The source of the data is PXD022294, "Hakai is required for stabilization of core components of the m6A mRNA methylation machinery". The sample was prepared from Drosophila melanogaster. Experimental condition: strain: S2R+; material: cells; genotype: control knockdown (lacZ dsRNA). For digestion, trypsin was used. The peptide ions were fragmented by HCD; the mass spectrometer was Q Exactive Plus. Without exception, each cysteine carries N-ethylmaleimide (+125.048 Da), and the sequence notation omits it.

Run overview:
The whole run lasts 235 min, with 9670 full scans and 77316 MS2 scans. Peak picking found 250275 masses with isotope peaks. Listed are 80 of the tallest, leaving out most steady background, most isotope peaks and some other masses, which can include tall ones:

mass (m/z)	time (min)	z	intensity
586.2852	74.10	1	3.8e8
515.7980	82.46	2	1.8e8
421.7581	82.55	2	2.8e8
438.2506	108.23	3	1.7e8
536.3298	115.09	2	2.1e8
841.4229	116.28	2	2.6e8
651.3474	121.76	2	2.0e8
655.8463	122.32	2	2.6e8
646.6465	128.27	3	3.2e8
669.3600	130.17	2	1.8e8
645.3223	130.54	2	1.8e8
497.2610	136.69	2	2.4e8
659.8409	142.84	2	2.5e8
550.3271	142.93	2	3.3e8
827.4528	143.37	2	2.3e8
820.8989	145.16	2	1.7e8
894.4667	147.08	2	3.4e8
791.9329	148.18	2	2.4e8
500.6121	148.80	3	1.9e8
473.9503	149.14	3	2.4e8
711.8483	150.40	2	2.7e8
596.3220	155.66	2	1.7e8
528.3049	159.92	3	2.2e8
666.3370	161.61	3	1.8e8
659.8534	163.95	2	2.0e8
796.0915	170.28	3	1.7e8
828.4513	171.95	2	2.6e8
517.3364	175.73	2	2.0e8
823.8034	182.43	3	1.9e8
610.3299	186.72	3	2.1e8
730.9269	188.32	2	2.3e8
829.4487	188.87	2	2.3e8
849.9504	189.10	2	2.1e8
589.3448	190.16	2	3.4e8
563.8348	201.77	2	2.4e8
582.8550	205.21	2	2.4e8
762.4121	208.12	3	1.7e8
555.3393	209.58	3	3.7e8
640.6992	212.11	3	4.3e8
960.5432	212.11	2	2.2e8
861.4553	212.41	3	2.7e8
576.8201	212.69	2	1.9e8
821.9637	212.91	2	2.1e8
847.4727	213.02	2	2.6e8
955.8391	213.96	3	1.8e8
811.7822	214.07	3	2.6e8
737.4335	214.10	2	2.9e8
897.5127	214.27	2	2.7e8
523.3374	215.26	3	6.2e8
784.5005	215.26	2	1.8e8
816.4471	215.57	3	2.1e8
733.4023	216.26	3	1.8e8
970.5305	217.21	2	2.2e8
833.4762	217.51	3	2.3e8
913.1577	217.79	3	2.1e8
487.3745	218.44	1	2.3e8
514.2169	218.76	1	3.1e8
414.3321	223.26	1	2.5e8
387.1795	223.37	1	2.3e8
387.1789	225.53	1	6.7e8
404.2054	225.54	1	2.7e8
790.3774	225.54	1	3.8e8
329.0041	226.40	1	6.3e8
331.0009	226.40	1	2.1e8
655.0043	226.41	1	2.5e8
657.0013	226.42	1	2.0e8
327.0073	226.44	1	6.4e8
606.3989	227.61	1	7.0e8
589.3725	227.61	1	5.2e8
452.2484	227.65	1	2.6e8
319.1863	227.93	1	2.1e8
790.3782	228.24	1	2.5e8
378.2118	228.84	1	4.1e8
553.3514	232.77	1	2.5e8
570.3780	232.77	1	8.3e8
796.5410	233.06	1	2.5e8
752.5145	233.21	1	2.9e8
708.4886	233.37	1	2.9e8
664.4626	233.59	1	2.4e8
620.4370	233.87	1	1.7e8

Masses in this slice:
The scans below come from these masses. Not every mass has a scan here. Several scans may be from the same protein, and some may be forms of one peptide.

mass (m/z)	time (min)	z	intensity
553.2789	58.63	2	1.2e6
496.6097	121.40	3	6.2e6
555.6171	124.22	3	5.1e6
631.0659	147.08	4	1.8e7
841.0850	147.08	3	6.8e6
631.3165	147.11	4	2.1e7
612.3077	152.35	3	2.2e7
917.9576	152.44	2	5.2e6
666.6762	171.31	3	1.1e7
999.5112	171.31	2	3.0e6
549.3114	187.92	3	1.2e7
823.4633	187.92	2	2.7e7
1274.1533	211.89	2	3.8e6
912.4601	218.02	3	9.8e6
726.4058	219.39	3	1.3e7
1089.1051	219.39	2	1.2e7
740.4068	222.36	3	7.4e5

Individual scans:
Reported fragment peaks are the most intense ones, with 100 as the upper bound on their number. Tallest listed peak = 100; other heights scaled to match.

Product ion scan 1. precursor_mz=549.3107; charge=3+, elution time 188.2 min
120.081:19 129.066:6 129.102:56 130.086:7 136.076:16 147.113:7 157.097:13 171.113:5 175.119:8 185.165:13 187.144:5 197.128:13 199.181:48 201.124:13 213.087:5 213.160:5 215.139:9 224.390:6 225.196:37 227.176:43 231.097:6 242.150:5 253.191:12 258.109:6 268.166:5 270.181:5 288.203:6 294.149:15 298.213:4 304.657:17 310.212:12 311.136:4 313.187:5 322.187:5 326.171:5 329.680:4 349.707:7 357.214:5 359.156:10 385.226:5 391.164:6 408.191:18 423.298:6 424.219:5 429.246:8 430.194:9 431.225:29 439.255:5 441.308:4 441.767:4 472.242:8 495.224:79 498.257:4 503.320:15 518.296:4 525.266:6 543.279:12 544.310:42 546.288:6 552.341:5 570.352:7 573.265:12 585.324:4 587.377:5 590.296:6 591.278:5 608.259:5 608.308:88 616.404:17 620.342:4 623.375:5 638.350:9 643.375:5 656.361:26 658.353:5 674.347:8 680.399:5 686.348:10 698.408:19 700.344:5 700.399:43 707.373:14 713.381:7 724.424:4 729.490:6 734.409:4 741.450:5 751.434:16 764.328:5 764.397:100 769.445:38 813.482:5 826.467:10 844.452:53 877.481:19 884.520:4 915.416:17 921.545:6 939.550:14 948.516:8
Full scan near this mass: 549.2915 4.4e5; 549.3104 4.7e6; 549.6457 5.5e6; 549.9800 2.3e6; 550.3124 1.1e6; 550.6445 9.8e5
Ions assigned: 129.102 (y1-18); 130.086 (y1-17); 147.113 (y1); 157.097 (internal-GV); 171.113 (internal-LG); 185.165 (internal-VL-28); 187.144 (internal-LT-28); 197.128 (internal-LT-18); 199.181 (a2); 201.124 (internal-LS); 213.087 (internal-TE-18); 213.160 (internal-VL); 215.139 (internal-LT); 227.176 (b2); 231.097 (internal-TE); 242.150 (internal-ALG); 258.109 (internal-EQ); 270.181 (internal-LGV); 294.149 (y2); 304.657 (y5(2+)); 313.187 (internal-QAL); 357.214 (internal-GVLS); 359.156 (internal-TEQ); 391.164 (y3-17); 408.191 (y3); 423.298 (b4-18); 430.194 (internal-TEQA); 431.225 (y4-64); 441.308 (b4); 472.242 (internal-LTEQ); 495.224 (y4); 544.310 (y5-64); 552.341 (b5-18); 570.352 (b5); 590.296 (y5-18); 591.278 (y5-17); 608.308 (y5); 643.375 (y6-64); 680.399 (b6-18); 698.408 (b6); 700.399 (y7-64); 707.373 (y6); 741.450 (a7); 751.434 (b7-18); 764.397 (y7); 769.445 (b7); 813.482 (y8-64); 877.481 (y8); 884.520 (y9-64); 921.545 (b9-18); 939.550 (b9); 948.516 (y9)
Top candidate: LLLTEQALGVLSNM[+15.9949]K [high, 99%]
Source protein: Nuclear pore complex protein Nup205 (Nup205, Q8IQV9)

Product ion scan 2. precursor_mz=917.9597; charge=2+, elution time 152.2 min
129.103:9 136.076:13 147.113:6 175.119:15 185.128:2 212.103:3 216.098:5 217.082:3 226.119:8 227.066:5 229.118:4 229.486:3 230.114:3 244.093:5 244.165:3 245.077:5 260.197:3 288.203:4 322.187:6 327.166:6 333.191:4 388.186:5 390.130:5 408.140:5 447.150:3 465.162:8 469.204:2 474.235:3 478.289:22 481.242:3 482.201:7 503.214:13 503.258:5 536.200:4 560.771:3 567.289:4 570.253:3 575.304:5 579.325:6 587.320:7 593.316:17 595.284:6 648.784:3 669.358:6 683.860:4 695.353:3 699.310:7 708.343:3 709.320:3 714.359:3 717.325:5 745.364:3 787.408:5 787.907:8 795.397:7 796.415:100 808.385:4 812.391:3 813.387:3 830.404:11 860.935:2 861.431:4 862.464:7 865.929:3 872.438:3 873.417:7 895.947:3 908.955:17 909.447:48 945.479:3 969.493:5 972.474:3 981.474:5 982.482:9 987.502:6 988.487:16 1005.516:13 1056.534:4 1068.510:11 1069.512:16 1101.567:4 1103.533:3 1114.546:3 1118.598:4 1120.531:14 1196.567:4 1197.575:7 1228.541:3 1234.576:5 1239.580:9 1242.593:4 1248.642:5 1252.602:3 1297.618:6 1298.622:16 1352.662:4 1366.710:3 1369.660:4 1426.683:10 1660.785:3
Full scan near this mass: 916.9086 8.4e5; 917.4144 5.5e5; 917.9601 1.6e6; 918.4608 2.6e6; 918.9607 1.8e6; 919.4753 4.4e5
Ions assigned: 175.119 (y1); 212.103 (internal-QT-18); 216.098 (a2); 226.119 (internal-PQ); 227.066 (b2-17); 229.118 (internal-ID); 230.114 (internal-QT); 244.093 (b2); 322.187 (y2); 327.166 (internal-PQT); 469.204 (b4); 474.235 (internal-PQTF); 478.289 (y3); 503.258 (y8(2+)); 570.253 (b5); 575.304 (y4-18); 587.320 (internal-PQTFL); 593.316 (y4); 683.860 (y11(2+)); 699.310 (b6-18); 708.343 (y5); 717.325 (b6); 787.408 (y13-18(2+)); 787.907 (y13-17(2+)); 796.415 (y13(2+)); 812.391 (b7-18); 830.404 (b7); 860.935 (y14(2+)); 861.431 (y14(2+) M+1); 908.955 (precursor-18(2+)); 909.447 (precursor-17(2+)); 987.502 (y8-18); 988.487 (y8-17); 1005.516 (y8); 1101.567 (y9-17); 1118.598 (y9); 1242.593 (b11); 1248.642 (y10-17); 1366.710 (y11); 1660.785 (b14)
Top candidate: NEPQTFLPSIDDRFR [high, 99%]
Source protein: Nuclear pore complex protein Nup205 (Nup205, Q8IQV9)

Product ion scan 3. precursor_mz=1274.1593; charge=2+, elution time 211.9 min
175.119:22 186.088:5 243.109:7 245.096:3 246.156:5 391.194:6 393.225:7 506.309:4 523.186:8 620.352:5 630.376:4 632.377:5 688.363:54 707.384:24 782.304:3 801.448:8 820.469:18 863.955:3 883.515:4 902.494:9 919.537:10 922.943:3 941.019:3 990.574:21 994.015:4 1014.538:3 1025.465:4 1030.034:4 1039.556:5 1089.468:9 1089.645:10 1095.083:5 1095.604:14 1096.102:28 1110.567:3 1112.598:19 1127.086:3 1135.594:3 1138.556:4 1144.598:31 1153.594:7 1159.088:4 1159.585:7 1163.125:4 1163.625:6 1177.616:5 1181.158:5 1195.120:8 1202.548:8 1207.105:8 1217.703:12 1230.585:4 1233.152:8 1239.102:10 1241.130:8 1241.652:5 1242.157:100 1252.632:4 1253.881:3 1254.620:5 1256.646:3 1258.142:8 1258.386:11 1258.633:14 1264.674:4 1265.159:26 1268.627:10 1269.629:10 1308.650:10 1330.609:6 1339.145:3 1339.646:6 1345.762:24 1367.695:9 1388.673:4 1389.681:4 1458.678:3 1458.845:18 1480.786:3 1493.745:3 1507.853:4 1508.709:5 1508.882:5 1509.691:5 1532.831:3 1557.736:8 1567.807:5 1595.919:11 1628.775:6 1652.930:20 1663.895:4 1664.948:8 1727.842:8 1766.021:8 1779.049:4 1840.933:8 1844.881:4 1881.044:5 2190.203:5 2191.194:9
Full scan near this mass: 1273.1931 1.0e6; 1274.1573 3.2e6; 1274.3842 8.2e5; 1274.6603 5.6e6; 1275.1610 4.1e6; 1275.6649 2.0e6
Ions assigned: 175.119 (y1); 246.156 (y2); 393.225 (y3); 506.309 (y4); 523.186 (internal-PYM[+15.9949]D); 620.352 (y5); 707.384 (y6); 782.304 (b7); 820.469 (y7); 883.515 (y16(2+)); 919.537 (y8); 941.019 (y17(2+)); 990.574 (y9); 1014.538 (y18(2+)); 1025.465 (b10-64); 1089.468 (b10); 1089.645 (y10); 1112.598 (y20-64(2+)); 1135.594 (y20-18(2+)); 1138.556 (b11-64); 1144.598 (y20(2+)); 1163.125 (y21-64(2+)); 1163.625 (y21-64(2+) M+1); 1195.120 (y21(2+)); 1202.548 (b11); 1217.703 (y11); 1242.157 (precursor-64(2+)); 1265.159 (precursor-18(2+)); 1330.609 (b12); 1345.762 (y12); 1458.678 (b13); 1458.845 (y13); 1493.745 (b14-64); 1557.736 (b14); 1628.775 (b15); 1652.930 (y15); 1727.842 (b16); 1766.021 (y16); 1840.933 (b17); 1881.044 (y17)
Top candidate: SATPYM[+15.9949]DLGHLQQVAVISNLFAR [high, 99%]
Source protein: Nuclear pore complex protein Nup205 (Nup205, Q8IQV9)

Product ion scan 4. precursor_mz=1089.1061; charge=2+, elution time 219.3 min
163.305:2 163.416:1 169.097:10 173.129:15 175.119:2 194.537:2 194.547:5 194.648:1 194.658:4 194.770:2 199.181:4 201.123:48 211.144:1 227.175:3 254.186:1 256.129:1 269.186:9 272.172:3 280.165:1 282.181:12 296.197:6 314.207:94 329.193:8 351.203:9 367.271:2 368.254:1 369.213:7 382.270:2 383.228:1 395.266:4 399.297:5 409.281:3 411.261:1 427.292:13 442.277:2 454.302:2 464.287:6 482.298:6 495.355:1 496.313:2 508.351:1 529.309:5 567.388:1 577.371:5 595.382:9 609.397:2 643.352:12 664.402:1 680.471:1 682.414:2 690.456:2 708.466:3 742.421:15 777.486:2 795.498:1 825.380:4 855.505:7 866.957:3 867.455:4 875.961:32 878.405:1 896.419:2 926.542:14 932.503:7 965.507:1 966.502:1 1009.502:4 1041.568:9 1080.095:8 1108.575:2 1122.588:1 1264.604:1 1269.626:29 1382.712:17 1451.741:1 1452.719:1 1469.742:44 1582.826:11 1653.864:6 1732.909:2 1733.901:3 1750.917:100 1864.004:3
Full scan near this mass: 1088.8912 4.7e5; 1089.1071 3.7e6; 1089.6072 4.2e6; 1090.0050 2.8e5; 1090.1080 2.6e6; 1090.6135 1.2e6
Ions assigned: 169.097 (internal-PA); 173.129 (a2); 175.119 (y1); 199.181 (internal-IL-28); 201.123 (b2); 211.144 (internal-LP); 227.175 (internal-IL); 272.172 (y2); 282.181 (internal-LPA); 296.197 (b3-18); 314.207 (b3); 329.193 (y3); 369.213 (internal-PALS); 395.266 (internal-LLPA); 399.297 (a4); 409.281 (b4-18); 427.292 (b4); 442.277 (y4); 482.298 (internal-PALSL); 529.309 (y5); 567.388 (a6); 577.371 (b6-18); 595.382 (b6); 643.352 (y6); 680.471 (a7); 690.456 (b7-18); 708.466 (b7); 742.421 (y7); 777.486 (b8-18); 795.498 (b8); 855.505 (y8); 866.957 (y16-18(2+)); 867.455 (y16-17(2+)); 875.961 (y16(2+)); 926.542 (y9); 932.503 (y17(2+)); 1041.568 (y10); 1080.095 (precursor-18(2+)); 1269.626 (y11); 1382.712 (y12); 1451.741 (y13-18); 1452.719 (y13-17); 1469.742 (y13); 1582.826 (y14); 1653.864 (y15); 1732.909 (y16-18); 1733.901 (y16-17); 1750.917 (y16); 1864.004 (y17)
Top candidate: SILLPALSLCDAIVNSLGPR [high, 99%]
Source protein: Nuclear pore complex protein Nup205 (Nup205, Q8IQV9)

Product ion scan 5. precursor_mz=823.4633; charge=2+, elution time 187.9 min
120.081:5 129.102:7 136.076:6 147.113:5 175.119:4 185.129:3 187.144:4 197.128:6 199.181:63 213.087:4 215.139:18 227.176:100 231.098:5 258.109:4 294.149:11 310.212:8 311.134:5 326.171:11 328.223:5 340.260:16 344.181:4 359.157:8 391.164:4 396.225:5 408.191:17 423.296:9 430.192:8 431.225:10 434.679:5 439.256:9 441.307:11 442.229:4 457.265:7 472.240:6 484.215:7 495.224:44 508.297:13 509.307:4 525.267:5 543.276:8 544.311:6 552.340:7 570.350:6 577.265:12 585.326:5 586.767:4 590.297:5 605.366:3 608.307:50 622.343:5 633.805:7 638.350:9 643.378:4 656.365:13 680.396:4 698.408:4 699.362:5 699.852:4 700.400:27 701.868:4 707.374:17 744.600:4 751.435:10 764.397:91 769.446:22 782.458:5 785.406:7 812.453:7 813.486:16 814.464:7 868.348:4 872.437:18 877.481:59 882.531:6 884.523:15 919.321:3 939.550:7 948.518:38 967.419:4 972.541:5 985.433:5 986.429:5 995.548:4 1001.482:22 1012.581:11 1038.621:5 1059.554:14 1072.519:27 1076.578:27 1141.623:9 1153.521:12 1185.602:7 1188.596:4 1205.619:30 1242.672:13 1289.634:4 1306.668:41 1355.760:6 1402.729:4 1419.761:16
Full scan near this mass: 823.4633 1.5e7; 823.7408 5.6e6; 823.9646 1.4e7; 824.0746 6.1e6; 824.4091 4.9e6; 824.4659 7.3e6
Same neutral mass as scan 1, in a different charge state and at about the same time. Recurring here: that scan's y2, y3, y4, y5, y6, y7, y8 and y9.
Ions assigned: 129.102 (y1-18); 147.113 (y1); 185.129 (internal-AL); 187.144 (internal-LT-28); 197.128 (internal-LT-18); 199.181 (a2); 213.087 (internal-TE-18); 215.139 (internal-LT); 227.176 (b2); 231.098 (internal-TE); 258.109 (internal-EQ); 294.149 (y2); 310.212 (internal-LLT-18); 326.171 (internal-LTE-18); 328.223 (internal-LLT); 340.260 (b3); 344.181 (internal-LTE); 359.157 (internal-TEQ); 391.164 (y3-17); 408.191 (y3); 423.296 (b4-18); 430.192 (internal-TEQA); 431.225 (y4-64); 441.307 (b4); 442.229 (internal-EQAL); 457.265 (internal-LLTE); 472.240 (internal-LTEQ); 495.224 (y4); 544.311 (y5-64); 552.340 (b5-18); 570.350 (b5); 590.297 (y5-18); 608.307 (y5); 643.378 (y6-64); 680.396 (b6-18); 698.408 (b6); 700.400 (y7-64); 701.868 (y13-17(2+)); 707.374 (y6); 751.435 (b7-18); 764.397 (y7); 769.446 (b7); 813.486 (y8-64); 814.464 (precursor-18(2+)); 877.481 (y8); 882.531 (b8); 884.523 (y9-64); 939.550 (b9); 948.518 (y9); 1012.581 (y10-64); 1038.621 (b10); 1059.554 (y10-17); 1076.578 (y10); 1141.623 (y11-64); 1188.596 (y11-17); 1205.619 (y11); 1242.672 (y12-64); 1289.634 (y12-17); 1306.668 (y12); 1355.760 (y13-64); 1402.729 (y13-17); 1419.761 (y13)
Top candidate: LLLTEQALGVLSNM[+15.9949]K [high, 99%]
Source protein: Nuclear pore complex protein Nup205 (Nup205, Q8IQV9)

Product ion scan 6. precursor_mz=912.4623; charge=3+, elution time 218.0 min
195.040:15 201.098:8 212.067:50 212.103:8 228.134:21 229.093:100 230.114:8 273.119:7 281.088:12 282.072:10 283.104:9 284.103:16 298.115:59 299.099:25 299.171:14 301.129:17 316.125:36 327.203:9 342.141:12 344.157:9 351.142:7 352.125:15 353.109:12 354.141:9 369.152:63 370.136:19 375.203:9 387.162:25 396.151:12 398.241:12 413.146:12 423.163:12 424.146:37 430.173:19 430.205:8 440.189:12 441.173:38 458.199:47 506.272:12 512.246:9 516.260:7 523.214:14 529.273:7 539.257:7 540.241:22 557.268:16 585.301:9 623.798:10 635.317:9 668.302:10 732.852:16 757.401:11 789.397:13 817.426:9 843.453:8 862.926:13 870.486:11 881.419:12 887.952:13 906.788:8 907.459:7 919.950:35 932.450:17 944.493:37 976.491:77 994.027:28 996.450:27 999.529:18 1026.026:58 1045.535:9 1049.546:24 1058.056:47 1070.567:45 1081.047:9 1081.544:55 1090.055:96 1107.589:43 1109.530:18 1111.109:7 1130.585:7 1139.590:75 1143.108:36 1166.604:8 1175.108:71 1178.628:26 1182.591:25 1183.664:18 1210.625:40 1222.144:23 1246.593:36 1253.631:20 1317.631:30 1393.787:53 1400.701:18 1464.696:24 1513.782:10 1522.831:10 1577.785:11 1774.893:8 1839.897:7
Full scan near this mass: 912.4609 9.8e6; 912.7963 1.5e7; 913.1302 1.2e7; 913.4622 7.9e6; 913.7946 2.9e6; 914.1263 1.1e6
Ions assigned: 201.098 (a2); 212.067 (b2-17); 212.103 (internal-SAA-18); 228.134 (internal-VQ); 229.093 (b2); 230.114 (internal-SAA); 273.119 (internal-NSA); 298.115 (b3-18); 299.099 (b3-17); 299.171 (internal-AVQ); 316.125 (b3); 327.203 (internal-VQV); 344.157 (internal-NSAA); 369.152 (b4-18); 370.136 (b4-17); 375.203 (internal-LNF); 387.162 (b4); 398.241 (internal-AVQV); 430.205 (a5); 440.189 (b5-18); 441.173 (b5-17); 458.199 (b5); 506.272 (y4); 529.273 (a6); 539.257 (b6-18); 540.241 (b6-17); 557.268 (b6); 623.798 (y10(2+)); 635.317 (y5); 668.302 (b7-17); 732.852 (y12(2+)); 789.397 (y13(2+)); 817.426 (y7-64); 862.926 (y14(2+)); 881.419 (y7); 887.952 (y15-64(2+)); 906.788 (precursor-17(3+)); 919.950 (y15(2+)); 932.450 (y8-64); 944.493 (y16-64(2+)); 976.491 (y16(2+)); 994.027 (y17-64(2+)); 996.450 (y8); 1026.026 (y17(2+)); 1045.535 (y9-64); 1058.056 (y18-64(2+)); 1081.047 (y18-18(2+)); 1081.544 (y18-17(2+)); 1090.055 (y18(2+)); 1107.589 (y19-64(2+)); 1109.530 (y9); 1130.585 (y19-18(2+)); 1139.590 (y19(2+)); 1143.108 (y20-64(2+)); 1166.604 (y20-17(2+)); 1175.108 (y20(2+)); 1178.628 (y21-64(2+)); 1182.591 (y10-64); 1210.625 (y21(2+)); 1246.593 (y10); 1253.631 (y11-64); 1317.631 (y11); 1400.701 (y12-64); 1464.696 (y12); 1513.782 (y13-64); 1577.785 (y13); 1774.893 (y15-64)
Top candidate: NNSAAVQVLNFLFAHIDM[+15.9949]VEAM[+15.9949]LR [high, 99%]
Source protein: Nuclear pore complex protein Nup205 (Nup205, Q8IQV9)

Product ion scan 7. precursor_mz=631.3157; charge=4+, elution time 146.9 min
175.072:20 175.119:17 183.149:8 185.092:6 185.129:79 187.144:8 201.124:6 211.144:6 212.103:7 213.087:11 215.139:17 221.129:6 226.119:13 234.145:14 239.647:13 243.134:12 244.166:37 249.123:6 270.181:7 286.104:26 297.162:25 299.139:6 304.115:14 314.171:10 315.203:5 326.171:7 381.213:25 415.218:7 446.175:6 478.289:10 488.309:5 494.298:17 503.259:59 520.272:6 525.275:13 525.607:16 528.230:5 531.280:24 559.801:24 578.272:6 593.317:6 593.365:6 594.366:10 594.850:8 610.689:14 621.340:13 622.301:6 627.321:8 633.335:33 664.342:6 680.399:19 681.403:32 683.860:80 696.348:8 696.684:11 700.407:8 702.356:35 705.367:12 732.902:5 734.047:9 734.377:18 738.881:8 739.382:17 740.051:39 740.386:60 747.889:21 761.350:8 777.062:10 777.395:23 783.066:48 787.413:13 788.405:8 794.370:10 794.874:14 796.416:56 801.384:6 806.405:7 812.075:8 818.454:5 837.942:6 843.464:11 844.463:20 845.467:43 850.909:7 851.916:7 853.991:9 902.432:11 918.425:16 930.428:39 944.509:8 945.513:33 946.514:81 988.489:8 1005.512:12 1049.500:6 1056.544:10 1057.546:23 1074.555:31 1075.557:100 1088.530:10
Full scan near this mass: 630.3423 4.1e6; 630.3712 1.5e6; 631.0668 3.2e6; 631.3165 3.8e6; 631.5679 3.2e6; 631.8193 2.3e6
Ions assigned: 175.072 (b2); 175.119 (y1); 239.647 (y3(2+)); 286.104 (b3-18); 297.162 (y4(2+)); 304.115 (b3); 478.289 (y3); 503.259 (y8(2+)); 528.230 (internal-PSIDD); 531.280 (y13(3+)); 559.801 (y9(2+)); 578.272 (b10(2+)); 593.317 (y4); 633.335 (y10(2+)); 664.342 (y16(3+)); 683.860 (y11(2+)); 702.356 (y17(3+)); 738.881 (y12-18(2+)); 739.382 (y12-17(2+)); 740.051 (y18(3+)); 740.386 (y18(3+) M+1); 747.889 (y12(2+)); 783.066 (y19(3+)); 787.413 (y13-18(2+)); 796.416 (y13(2+)); 801.384 (b7); 812.075 (y20(3+)); 850.909 (b15(2+)); 902.432 (a8); 930.428 (b8); 988.489 (y8-17); 1005.512 (y8)
Top candidate: SSELNRNEPQTFLPSIDDRFR isolated at M+1 [high, 99%]
Source protein: Nuclear pore complex protein Nup205 (Nup205, Q8IQV9)

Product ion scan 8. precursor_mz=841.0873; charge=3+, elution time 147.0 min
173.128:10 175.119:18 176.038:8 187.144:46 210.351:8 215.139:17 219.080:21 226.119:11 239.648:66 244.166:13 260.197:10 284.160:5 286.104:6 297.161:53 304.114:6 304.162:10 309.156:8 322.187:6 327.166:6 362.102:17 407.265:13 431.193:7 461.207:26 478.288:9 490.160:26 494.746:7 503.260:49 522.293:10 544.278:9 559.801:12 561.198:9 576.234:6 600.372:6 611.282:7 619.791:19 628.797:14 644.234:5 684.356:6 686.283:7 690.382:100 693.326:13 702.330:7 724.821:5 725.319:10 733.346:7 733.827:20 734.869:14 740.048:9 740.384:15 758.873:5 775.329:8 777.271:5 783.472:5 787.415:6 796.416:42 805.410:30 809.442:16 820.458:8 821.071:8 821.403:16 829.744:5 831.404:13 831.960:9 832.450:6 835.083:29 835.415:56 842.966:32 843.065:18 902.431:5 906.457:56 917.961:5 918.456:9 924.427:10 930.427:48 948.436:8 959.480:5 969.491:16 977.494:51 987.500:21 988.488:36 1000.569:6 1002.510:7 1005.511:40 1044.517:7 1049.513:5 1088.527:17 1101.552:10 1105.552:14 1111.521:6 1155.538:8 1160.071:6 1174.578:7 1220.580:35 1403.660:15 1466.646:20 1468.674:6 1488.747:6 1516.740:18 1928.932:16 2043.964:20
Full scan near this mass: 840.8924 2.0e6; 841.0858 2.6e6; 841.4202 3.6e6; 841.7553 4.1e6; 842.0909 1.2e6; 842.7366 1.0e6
Relative to scan 2, the neutral mass is about 686.34 Da heavier. Shared peaks include scan 2's y1, y2, y3, y8, y8(2+) and y13(2+). Moved by the same mass: scan 2's b2 to 930.427 (b8 here), b4 to 1155.538 (b10 here), b6 to 1403.660 (b12 here), b7 to 1516.740 (b13 here), b11 to 1928.932 (b17 here).
Ions assigned: 175.119 (y1); 226.119 (internal-PQ); 239.648 (y3(2+)); 286.104 (b3-18); 297.161 (y4(2+)); 304.114 (b3); 309.156 (internal-PQT-18); 322.187 (y2); 327.166 (internal-PQT); 478.288 (y3); 494.746 (y8-17(2+)); 503.260 (y8(2+)); 559.801 (y9(2+)); 619.791 (b11-18(2+)); 628.797 (b11(2+)); 693.326 (b12-18(2+)); 702.330 (b12(2+)); 740.048 (y18(3+)); 740.384 (y18(3+) M+1); 758.873 (b13(2+)); 787.415 (y13-18(2+)); 796.416 (y13(2+)); 835.083 (precursor-18(3+)); 835.415 (precursor-17(3+)); 902.431 (a8); 917.961 (y15(2+)); 918.456 (y15(2+) M+1); 930.427 (b8); 987.500 (y8-18); 988.488 (y8-17); 1005.511 (y8); 1044.517 (y17-17(2+)); 1155.538 (b10); 1403.660 (b12); 1488.747 (a13); 1516.740 (b13); 1928.932 (b17); 2043.964 (b18)
Top candidate: SSELNRNEPQTFLPSIDDRFR [high, 99%]
Source protein: Nuclear pore complex protein Nup205 (Nup205, Q8IQV9)

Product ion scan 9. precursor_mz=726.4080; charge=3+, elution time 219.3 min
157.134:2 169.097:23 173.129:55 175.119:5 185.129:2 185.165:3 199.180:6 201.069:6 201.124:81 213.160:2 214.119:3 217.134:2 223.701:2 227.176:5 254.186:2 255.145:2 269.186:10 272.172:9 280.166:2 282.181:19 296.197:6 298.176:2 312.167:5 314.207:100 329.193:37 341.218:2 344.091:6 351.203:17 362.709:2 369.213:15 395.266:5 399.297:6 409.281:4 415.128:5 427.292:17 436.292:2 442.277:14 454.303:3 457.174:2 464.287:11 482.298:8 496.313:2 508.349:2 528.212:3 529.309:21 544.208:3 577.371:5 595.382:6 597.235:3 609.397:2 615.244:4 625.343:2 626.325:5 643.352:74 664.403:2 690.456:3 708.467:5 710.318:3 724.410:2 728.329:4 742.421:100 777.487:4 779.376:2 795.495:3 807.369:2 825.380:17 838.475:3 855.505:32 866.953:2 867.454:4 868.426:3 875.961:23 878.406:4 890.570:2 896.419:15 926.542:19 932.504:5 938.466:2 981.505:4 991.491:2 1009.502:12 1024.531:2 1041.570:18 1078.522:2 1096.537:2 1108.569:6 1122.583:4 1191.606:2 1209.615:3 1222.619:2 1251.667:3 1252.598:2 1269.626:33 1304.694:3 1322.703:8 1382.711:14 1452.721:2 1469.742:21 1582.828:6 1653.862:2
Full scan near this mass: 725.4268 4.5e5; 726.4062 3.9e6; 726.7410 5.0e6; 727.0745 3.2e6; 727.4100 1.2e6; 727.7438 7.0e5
The same neutral mass as scan 4, in a different charge state and at about the same time. The peaks in common include that scan's y10, y11, y12, y13, y14, y15, y16(2+) and y17(2+).
Ions assigned: 157.134 (internal-AL-28); 169.097 (internal-PA); 173.129 (a2); 175.119 (y1); 185.129 (internal-AL); 185.165 (internal-IV-28); 199.180 (internal-IL-28); 201.124 (b2); 213.160 (internal-IV); 214.119 (internal-VN); 227.176 (internal-IL); 255.145 (y2-17); 272.172 (y2); 282.181 (internal-LPA); 296.197 (b3-18); 312.167 (y3-17); 314.207 (b3); 329.193 (y3); 344.091 (internal-CD); 362.709 (y7-18(2+)); 369.213 (internal-PALS); 395.266 (internal-LLPA); 399.297 (a4); 409.281 (b4-18); 415.128 (internal-CDA); 427.292 (b4); 442.277 (y4); 457.174 (internal-LCD); 482.298 (internal-PALSL); 528.212 (internal-LCDA); 529.309 (y5); 544.208 (internal-SLCD); 577.371 (b6-18); 595.382 (b6); 625.343 (y6-18); 626.325 (y6-17); 643.352 (y6); 690.456 (b7-18); 708.467 (b7); 724.410 (y7-18); 742.421 (y7); 777.487 (b8-18); 795.495 (b8); 838.475 (y8-17); 855.505 (y8); 866.953 (y16-18(2+)); 867.454 (y16-17(2+)); 875.961 (y16(2+)); 890.570 (b9-18); 926.542 (y9); 932.504 (y17(2+)); 1041.570 (y10); 1251.667 (b11); 1252.598 (y11-17); 1269.626 (y11); 1304.694 (b12-18); 1322.703 (b12); 1382.711 (y12); 1452.721 (y13-17); 1469.742 (y13); 1582.828 (y14); 1653.862 (y15)
Top candidate: SILLPALSLCDAIVNSLGPR [high, 99%]
Source protein: Nuclear pore complex protein Nup205 (Nup205, Q8IQV9)

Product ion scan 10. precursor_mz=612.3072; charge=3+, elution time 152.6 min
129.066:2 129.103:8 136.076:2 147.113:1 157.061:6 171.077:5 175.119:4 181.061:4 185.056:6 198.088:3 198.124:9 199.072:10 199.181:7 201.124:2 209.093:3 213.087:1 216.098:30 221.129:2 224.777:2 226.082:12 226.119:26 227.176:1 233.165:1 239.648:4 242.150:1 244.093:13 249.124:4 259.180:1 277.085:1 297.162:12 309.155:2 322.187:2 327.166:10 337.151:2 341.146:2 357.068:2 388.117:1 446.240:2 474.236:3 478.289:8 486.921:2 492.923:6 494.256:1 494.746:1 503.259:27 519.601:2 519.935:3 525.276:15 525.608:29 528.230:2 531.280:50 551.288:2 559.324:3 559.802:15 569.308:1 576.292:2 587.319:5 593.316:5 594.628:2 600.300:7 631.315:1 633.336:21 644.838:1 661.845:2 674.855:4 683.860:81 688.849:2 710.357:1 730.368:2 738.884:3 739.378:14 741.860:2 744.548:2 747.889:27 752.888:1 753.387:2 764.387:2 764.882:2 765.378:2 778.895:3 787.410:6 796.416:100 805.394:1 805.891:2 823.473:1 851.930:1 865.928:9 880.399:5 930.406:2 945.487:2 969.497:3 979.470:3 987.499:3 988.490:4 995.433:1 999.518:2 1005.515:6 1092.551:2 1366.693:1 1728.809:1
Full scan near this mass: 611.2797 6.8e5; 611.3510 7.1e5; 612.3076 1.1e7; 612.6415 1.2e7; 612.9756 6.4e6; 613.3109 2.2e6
Same neutral mass as scan 2, at another charge and at about the same time. Recurring here: scan 2's y1, y2, y3, y4, y8, y8(2+), y11(2+) and y13(2+).
Ions assigned: 175.119 (y1); 198.124 (internal-PQ-28); 201.124 (internal-SI); 216.098 (a2); 221.129 (internal-TF-28); 226.082 (b2-18); 226.119 (internal-PQ); 239.648 (y3(2+)); 244.093 (b2); 249.124 (internal-TF); 297.162 (y4(2+)); 309.155 (internal-PQT-18); 322.187 (y2); 327.166 (internal-PQT); 341.146 (b3); 474.236 (internal-PQTF); 478.289 (y3); 494.256 (y8-18(2+)); 494.746 (y8-17(2+)); 503.259 (y8(2+)); 528.230 (internal-PSIDD); 531.280 (y13(3+)); 551.288 (y9-17(2+)); 559.802 (y9(2+)); 576.292 (y4-17); 587.319 (internal-PQTFL); 593.316 (y4); 633.336 (y10(2+)); 674.855 (y11-18(2+)); 683.860 (y11(2+)); 738.884 (y12-18(2+)); 739.378 (y12-17(2+)); 747.889 (y12(2+)); 787.410 (y13-18(2+)); 796.416 (y13(2+)); 851.930 (y14-18(2+)); 987.499 (y8-18); 988.490 (y8-17); 1005.515 (y8)
Top candidate: NEPQTFLPSIDDRFR [high, 99%]
Source protein: Nuclear pore complex protein Nup205 (Nup205, Q8IQV9)

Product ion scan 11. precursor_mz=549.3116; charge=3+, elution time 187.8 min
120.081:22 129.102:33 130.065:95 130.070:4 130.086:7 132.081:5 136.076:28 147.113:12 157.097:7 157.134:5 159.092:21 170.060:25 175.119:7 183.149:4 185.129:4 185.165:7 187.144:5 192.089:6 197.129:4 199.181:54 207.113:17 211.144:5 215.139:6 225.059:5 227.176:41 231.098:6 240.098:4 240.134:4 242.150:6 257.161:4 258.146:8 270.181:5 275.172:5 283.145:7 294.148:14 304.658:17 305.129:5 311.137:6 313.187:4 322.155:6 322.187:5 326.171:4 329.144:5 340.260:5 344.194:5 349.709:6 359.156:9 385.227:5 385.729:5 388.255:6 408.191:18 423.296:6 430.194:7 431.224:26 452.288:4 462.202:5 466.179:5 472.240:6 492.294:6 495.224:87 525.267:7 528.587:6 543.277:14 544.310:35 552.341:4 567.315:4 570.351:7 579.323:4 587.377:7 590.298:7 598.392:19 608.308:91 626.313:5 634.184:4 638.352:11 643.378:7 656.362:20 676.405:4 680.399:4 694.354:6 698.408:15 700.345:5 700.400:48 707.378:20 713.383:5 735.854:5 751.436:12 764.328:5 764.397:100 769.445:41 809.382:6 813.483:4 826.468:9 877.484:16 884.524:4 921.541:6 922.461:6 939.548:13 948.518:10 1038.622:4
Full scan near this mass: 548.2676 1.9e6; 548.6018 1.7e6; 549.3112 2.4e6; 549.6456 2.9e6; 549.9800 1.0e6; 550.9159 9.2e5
The same neutral mass as scan 5, in a different charge state and at about the same time. Recurring here: scan 5's y2, y3, y4, y5, y6, y7, y8 and y9.
Ions assigned: 129.102 (y1-18); 130.086 (y1-17); 147.113 (y1); 157.097 (internal-GV); 157.134 (internal-AL-28); 185.129 (internal-AL); 187.144 (internal-LT-28); 197.129 (internal-LT-18); 199.181 (a2); 215.139 (internal-LT); 227.176 (b2); 231.098 (internal-TE); 242.150 (internal-ALG); 270.181 (internal-LGV); 294.148 (y2); 304.658 (y5(2+)); 311.137 (internal-EQA-18); 313.187 (internal-QAL); 329.144 (internal-EQA); 340.260 (b3); 344.194 (y3-64); 359.156 (internal-TEQ); 408.191 (y3); 423.296 (b4-18); 430.194 (internal-TEQA); 431.224 (y4-64); 462.202 (internal-LSNM[+15.9949]); 472.240 (internal-LTEQ); 495.224 (y4); 544.310 (y5-64); 552.341 (b5-18); 570.351 (b5); 590.298 (y5-18); 608.308 (y5); 643.378 (y6-64); 680.399 (b6-18); 698.408 (b6); 700.400 (y7-64); 707.378 (y6); 751.436 (b7-18); 764.397 (y7); 769.445 (b7); 813.483 (y8-64); 877.484 (y8); 884.524 (y9-64); 921.541 (b9-18); 939.548 (b9); 948.518 (y9); 1038.622 (b10)
Top candidate: LLLTEQALGVLSNM[+15.9949]K [high, 99%]
Source protein: Nuclear pore complex protein Nup205 (Nup205, Q8IQV9)

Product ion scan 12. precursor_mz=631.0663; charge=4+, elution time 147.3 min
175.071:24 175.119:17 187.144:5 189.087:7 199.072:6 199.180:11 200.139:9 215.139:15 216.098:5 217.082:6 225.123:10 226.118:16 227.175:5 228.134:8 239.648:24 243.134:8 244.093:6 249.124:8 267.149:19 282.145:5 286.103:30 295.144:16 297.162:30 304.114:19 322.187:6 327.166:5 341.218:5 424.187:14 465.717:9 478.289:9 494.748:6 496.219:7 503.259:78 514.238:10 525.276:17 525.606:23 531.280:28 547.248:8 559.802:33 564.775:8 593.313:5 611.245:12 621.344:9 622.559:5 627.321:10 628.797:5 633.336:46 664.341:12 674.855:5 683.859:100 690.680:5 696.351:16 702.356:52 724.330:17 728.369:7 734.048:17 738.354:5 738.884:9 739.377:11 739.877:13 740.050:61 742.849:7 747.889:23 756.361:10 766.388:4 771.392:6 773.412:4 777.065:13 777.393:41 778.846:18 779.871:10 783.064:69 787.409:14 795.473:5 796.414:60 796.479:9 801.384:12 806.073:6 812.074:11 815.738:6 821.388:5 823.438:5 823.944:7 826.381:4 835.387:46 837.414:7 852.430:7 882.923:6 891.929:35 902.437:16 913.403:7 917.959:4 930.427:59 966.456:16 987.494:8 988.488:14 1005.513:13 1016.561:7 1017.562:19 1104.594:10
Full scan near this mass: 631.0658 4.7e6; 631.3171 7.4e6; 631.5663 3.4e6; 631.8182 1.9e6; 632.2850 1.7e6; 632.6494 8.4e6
Same neutral mass as scan 8, at another charge and at about the same time. Recurring here: scan 8's y3(2+), y4(2+), y8, y8(2+), y9(2+), y13(2+), y15(2+) and y18(3+).
Ions assigned: 175.071 (b2); 175.119 (y1); 189.087 (internal-SE-28); 199.072 (internal-SE-18); 200.139 (internal-LN-28); 215.139 (internal-EL-28); 216.098 (internal-NE-28); 217.082 (internal-SE); 225.123 (internal-EL-18); 226.118 (internal-PQ); 228.134 (internal-LN); 239.648 (y3(2+)); 243.134 (internal-EL); 244.093 (internal-NE); 249.124 (internal-TF); 286.103 (b3-18); 297.162 (y4(2+)); 304.114 (b3); 322.187 (y2); 327.166 (internal-PQT); 465.717 (b8(2+)); 478.289 (y3); 494.748 (y8-17(2+)); 503.259 (y8(2+)); 514.238 (internal-NRNE); 531.280 (y13(3+)); 559.802 (y9(2+)); 593.313 (y4); 628.797 (b11(2+)); 633.336 (y10(2+)); 664.341 (y16(3+)); 674.855 (y11-18(2+)); 683.859 (y11(2+)); 702.356 (y17(3+)); 738.884 (y12-18(2+)); 739.377 (y12-17(2+)); 739.877 (y12-17(2+) M+1); 740.050 (y18(3+)); 747.889 (y12(2+)); 787.409 (y13-18(2+)); 796.414 (y13(2+)); 801.384 (b7); 812.074 (y20(3+)); 852.430 (y14-17(2+)); 902.437 (a8); 913.403 (b8-17); 917.959 (y15(2+)); 930.427 (b8); 987.494 (y8-18); 988.488 (y8-17); 1005.513 (y8)
Top candidate: SSELNRNEPQTFLPSIDDRFR [high, 99%]
Source protein: Nuclear pore complex protein Nup205 (Nup205, Q8IQV9)

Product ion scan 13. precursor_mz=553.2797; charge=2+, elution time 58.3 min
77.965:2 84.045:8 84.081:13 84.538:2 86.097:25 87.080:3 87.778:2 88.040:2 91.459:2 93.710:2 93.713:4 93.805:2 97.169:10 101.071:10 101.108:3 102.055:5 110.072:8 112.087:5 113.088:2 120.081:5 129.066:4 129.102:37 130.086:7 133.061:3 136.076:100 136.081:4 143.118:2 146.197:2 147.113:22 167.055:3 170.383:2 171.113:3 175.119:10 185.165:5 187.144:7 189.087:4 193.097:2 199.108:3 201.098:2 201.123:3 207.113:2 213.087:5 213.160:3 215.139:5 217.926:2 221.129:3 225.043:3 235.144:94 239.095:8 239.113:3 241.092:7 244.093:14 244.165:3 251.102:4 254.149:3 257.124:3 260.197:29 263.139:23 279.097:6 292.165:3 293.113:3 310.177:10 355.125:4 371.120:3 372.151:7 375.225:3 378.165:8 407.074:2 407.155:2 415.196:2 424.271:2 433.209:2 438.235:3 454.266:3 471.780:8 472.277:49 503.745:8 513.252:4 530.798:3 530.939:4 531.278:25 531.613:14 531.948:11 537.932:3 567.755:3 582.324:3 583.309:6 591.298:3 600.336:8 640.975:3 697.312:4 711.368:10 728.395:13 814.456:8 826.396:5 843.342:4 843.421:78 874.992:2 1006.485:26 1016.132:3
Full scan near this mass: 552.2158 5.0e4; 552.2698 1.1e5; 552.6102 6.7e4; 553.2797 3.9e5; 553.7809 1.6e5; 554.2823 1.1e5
Ions assigned: 84.045 (immonium Q-17); 84.081 (immonium K-17); 86.097 (immonium L/I); 88.040 (immonium D); 101.071 (immonium Q); 101.108 (immonium K); 129.102 (y1-18); 130.086 (y1-17); 136.076 (immonium Y); 147.113 (y1); 213.087 (internal-PD); 235.144 (a2); 244.093 (internal-DQ); 251.102 (internal-YD-28); 257.124 (internal-QQ); 260.197 (y2); 263.139 (b2); 279.097 (internal-YD); 372.151 (internal-DQQ); 375.225 (y3); 378.165 (b3); 407.155 (internal-YDQ); 454.266 (y4-18); 472.277 (y4); 503.745 (y8(2+)); 582.324 (y5-18); 583.309 (y5-17); 600.336 (y5); 711.368 (y6-17); 728.395 (y6); 826.396 (y7-17); 843.421 (y7); 1006.485 (y8)
Top candidate: VYDQQPDLK [high, 99%]
Source protein: Nuclear pore complex protein Nup205 (Nup205, Q8IQV9)

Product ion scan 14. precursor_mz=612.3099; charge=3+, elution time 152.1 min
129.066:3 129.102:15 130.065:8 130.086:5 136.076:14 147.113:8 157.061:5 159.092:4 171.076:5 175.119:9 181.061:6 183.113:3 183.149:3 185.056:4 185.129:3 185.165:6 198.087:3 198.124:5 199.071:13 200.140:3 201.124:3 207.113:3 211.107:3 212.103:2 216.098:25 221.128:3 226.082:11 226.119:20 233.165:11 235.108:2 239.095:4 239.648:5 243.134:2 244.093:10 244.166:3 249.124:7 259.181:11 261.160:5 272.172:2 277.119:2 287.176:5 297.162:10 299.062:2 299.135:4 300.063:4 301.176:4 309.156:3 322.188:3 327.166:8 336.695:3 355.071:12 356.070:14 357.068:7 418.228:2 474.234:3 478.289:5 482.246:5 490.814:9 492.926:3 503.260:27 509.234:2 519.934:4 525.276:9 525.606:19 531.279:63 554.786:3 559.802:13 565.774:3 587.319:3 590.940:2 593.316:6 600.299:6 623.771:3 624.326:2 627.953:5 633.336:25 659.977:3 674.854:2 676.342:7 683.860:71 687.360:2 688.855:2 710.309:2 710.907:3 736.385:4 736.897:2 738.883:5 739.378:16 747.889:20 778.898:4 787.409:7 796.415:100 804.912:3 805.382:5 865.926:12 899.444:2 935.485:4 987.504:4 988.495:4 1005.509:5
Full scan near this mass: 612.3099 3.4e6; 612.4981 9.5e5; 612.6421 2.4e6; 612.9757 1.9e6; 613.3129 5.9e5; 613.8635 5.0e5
Same neutral mass as scan 2, at another charge and at about the same time. The peaks in common include scan 2's y1, y2, y3, y4, y8, y8(2+), y11(2+) and y13(2+).
Ions assigned: 175.119 (y1); 183.113 (internal-SI-18); 198.124 (internal-PQ-28); 201.124 (internal-SI); 216.098 (a2); 221.128 (internal-TF-28); 226.082 (b2-18); 226.119 (internal-PQ); 233.165 (internal-FL-28); 239.648 (y3(2+)); 244.093 (b2); 249.124 (internal-TF); 261.160 (internal-FL); 297.162 (y4(2+)); 309.156 (internal-PQT-18); 322.188 (y2); 327.166 (internal-PQT); 474.234 (internal-PQTF); 478.289 (y3); 503.260 (y8(2+)); 531.279 (y13(3+)); 559.802 (y9(2+)); 587.319 (internal-PQTFL); 593.316 (y4); 624.326 (y10-18(2+)); 633.336 (y10(2+)); 674.854 (y11-18(2+)); 683.860 (y11(2+)); 738.883 (y12-18(2+)); 739.378 (y12-17(2+)); 747.889 (y12(2+)); 787.409 (y13-18(2+)); 796.415 (y13(2+)); 987.504 (y8-18); 988.495 (y8-17); 1005.509 (y8)
Top candidate: NEPQTFLPSIDDRFR [high, 99%]
Source protein: Nuclear pore complex protein Nup205 (Nup205, Q8IQV9)

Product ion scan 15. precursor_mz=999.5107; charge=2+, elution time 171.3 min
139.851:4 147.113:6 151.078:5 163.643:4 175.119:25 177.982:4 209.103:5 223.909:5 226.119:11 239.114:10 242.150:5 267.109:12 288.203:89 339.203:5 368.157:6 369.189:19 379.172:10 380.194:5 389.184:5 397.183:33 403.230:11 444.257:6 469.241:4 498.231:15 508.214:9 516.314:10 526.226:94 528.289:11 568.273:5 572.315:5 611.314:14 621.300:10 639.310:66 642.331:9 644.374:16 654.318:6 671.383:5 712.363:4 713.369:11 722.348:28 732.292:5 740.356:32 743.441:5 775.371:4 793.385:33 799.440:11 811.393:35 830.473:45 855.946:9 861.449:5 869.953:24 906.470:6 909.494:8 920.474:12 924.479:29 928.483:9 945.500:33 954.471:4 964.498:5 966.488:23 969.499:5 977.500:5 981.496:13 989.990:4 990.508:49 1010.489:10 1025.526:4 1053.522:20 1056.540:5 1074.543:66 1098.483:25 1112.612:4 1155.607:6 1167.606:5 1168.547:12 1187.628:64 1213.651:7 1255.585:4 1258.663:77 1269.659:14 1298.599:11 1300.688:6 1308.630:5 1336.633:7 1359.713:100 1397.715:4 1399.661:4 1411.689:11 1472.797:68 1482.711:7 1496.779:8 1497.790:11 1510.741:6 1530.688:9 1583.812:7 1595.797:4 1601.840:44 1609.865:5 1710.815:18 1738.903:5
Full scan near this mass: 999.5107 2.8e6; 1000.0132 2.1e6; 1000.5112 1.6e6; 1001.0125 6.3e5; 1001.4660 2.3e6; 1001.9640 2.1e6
Ions assigned: 175.119 (y1); 239.114 (internal-TH); 242.150 (internal-QL); 267.109 (internal-HE); 288.203 (y2); 368.157 (internal-THE); 369.189 (a4); 379.172 (b4-18); 380.194 (internal-HEL); 397.183 (b4); 403.230 (y3); 498.231 (a5); 508.214 (b5-18); 516.314 (y4); 526.226 (b5); 611.314 (a6); 621.300 (b6-18); 639.310 (b6); 644.374 (y5); 712.363 (a7); 722.348 (b7-18); 740.356 (b7); 743.441 (y6); 793.385 (b8-18); 811.393 (b8); 830.473 (y7); 869.953 (y15(2+)); 906.470 (b9-18); 920.474 (y16(2+)); 924.479 (b9); 945.500 (y8); 990.508 (precursor-18(2+)); 1025.526 (a10); 1053.522 (b10); 1056.540 (y9-18); 1074.543 (y9); 1168.547 (b11); 1187.628 (y10); 1255.585 (b12); 1258.663 (y11); 1336.633 (b13-18); 1359.713 (y12); 1472.797 (y13); 1482.711 (b14); 1595.797 (b15); 1601.840 (y14); 1710.815 (b16); 1738.903 (y15)
Top candidate: ASTHELTALEDSVQLDLR [high, 99%]
Source protein: Nuclear pore complex protein Nup205 (Nup205, Q8IQV9)

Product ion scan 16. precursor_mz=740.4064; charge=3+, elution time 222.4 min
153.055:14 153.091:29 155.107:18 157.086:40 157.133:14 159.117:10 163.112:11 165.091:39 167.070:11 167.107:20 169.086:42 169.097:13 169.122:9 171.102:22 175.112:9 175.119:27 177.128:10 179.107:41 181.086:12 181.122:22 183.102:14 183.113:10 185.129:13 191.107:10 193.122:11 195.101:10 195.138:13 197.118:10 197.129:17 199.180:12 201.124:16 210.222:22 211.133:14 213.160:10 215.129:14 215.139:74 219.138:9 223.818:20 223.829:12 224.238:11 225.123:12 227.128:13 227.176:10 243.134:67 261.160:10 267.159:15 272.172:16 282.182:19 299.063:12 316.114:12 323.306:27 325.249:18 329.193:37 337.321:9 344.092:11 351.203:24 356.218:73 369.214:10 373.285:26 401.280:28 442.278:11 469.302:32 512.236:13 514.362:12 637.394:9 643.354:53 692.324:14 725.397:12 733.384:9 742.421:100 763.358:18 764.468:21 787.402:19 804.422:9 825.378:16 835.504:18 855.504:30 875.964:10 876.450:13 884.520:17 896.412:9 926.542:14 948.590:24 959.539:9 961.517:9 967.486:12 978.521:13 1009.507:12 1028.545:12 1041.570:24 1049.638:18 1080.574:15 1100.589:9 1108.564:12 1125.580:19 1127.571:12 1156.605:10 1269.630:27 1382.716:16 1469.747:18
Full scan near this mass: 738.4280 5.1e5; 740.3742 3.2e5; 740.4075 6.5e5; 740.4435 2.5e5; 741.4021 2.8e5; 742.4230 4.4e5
Compared with scan 9, this peptide measures about 42.00 Da heavier. The peaks in common include that scan's y7, y8, y9, y10, y11, y12, y13 and y16(2+).
Ions assigned: 175.119 (y1); 215.139 (a2); 225.123 (b2-18); 243.134 (b2); 272.172 (y2); 282.182 (internal-LPA); 329.193 (y3); 356.218 (b3); 369.214 (internal-PALS); 442.278 (y4); 469.302 (b4); 637.394 (b6); 643.354 (y6); 725.397 (y7-17); 742.421 (y7); 855.504 (y8); 875.964 (y16(2+)); 926.542 (y9); 1041.570 (y10); 1269.630 (y11); 1382.716 (y12); 1469.747 (y13)
Top candidate: [+42.0106]-SILLPALSLCDAIVNSLGPR [fairly high, 85%] or something unlisted [very low, 15%]
Source protein: Nuclear pore complex protein Nup205 (Nup205, Q8IQV9)

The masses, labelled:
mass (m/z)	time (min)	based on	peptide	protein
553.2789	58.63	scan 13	VYDQQPDLK	Nup205
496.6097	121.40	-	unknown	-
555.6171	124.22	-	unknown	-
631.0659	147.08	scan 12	SSELNRNEPQTFLPSIDDRFR	Nup205
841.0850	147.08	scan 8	SSELNRNEPQTFLPSIDDRFR	Nup205
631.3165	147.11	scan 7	SSELNRNEPQTFLPSIDDRFR isolated at M+1	Nup205
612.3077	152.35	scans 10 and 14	NEPQTFLPSIDDRFR	Nup205
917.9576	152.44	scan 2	NEPQTFLPSIDDRFR	Nup205
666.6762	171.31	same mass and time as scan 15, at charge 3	ASTHELTALEDSVQLDLR	Nup205
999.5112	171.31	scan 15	ASTHELTALEDSVQLDLR	Nup205
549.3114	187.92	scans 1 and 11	LLLTEQALGVLSNM[+15.9949]K	Nup205
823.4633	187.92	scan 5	LLLTEQALGVLSNM[+15.9949]K	Nup205
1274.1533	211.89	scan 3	SATPYM[+15.9949]DLGHLQQVAVISNLFAR	Nup205
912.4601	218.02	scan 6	NNSAAVQVLNFLFAHIDM[+15.9949]VEAM[+15.9949]LR	Nup205
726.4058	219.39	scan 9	SILLPALSLCDAIVNSLGPR	Nup205
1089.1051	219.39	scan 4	SILLPALSLCDAIVNSLGPR	Nup205
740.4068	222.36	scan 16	[+42.0106]-SILLPALSLCDAIVNSLGPR	Nup205

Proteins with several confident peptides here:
- Scans 1, 2, 3, 4, 5, 6, 7, 8, 9, 10, 11, 12, 13, 14, 15 and 16: 8 peptides of Nuclear pore complex protein Nup205 (Nup205, Q8IQV9). These scans cover residues 1683-1812 of its 2090 residues.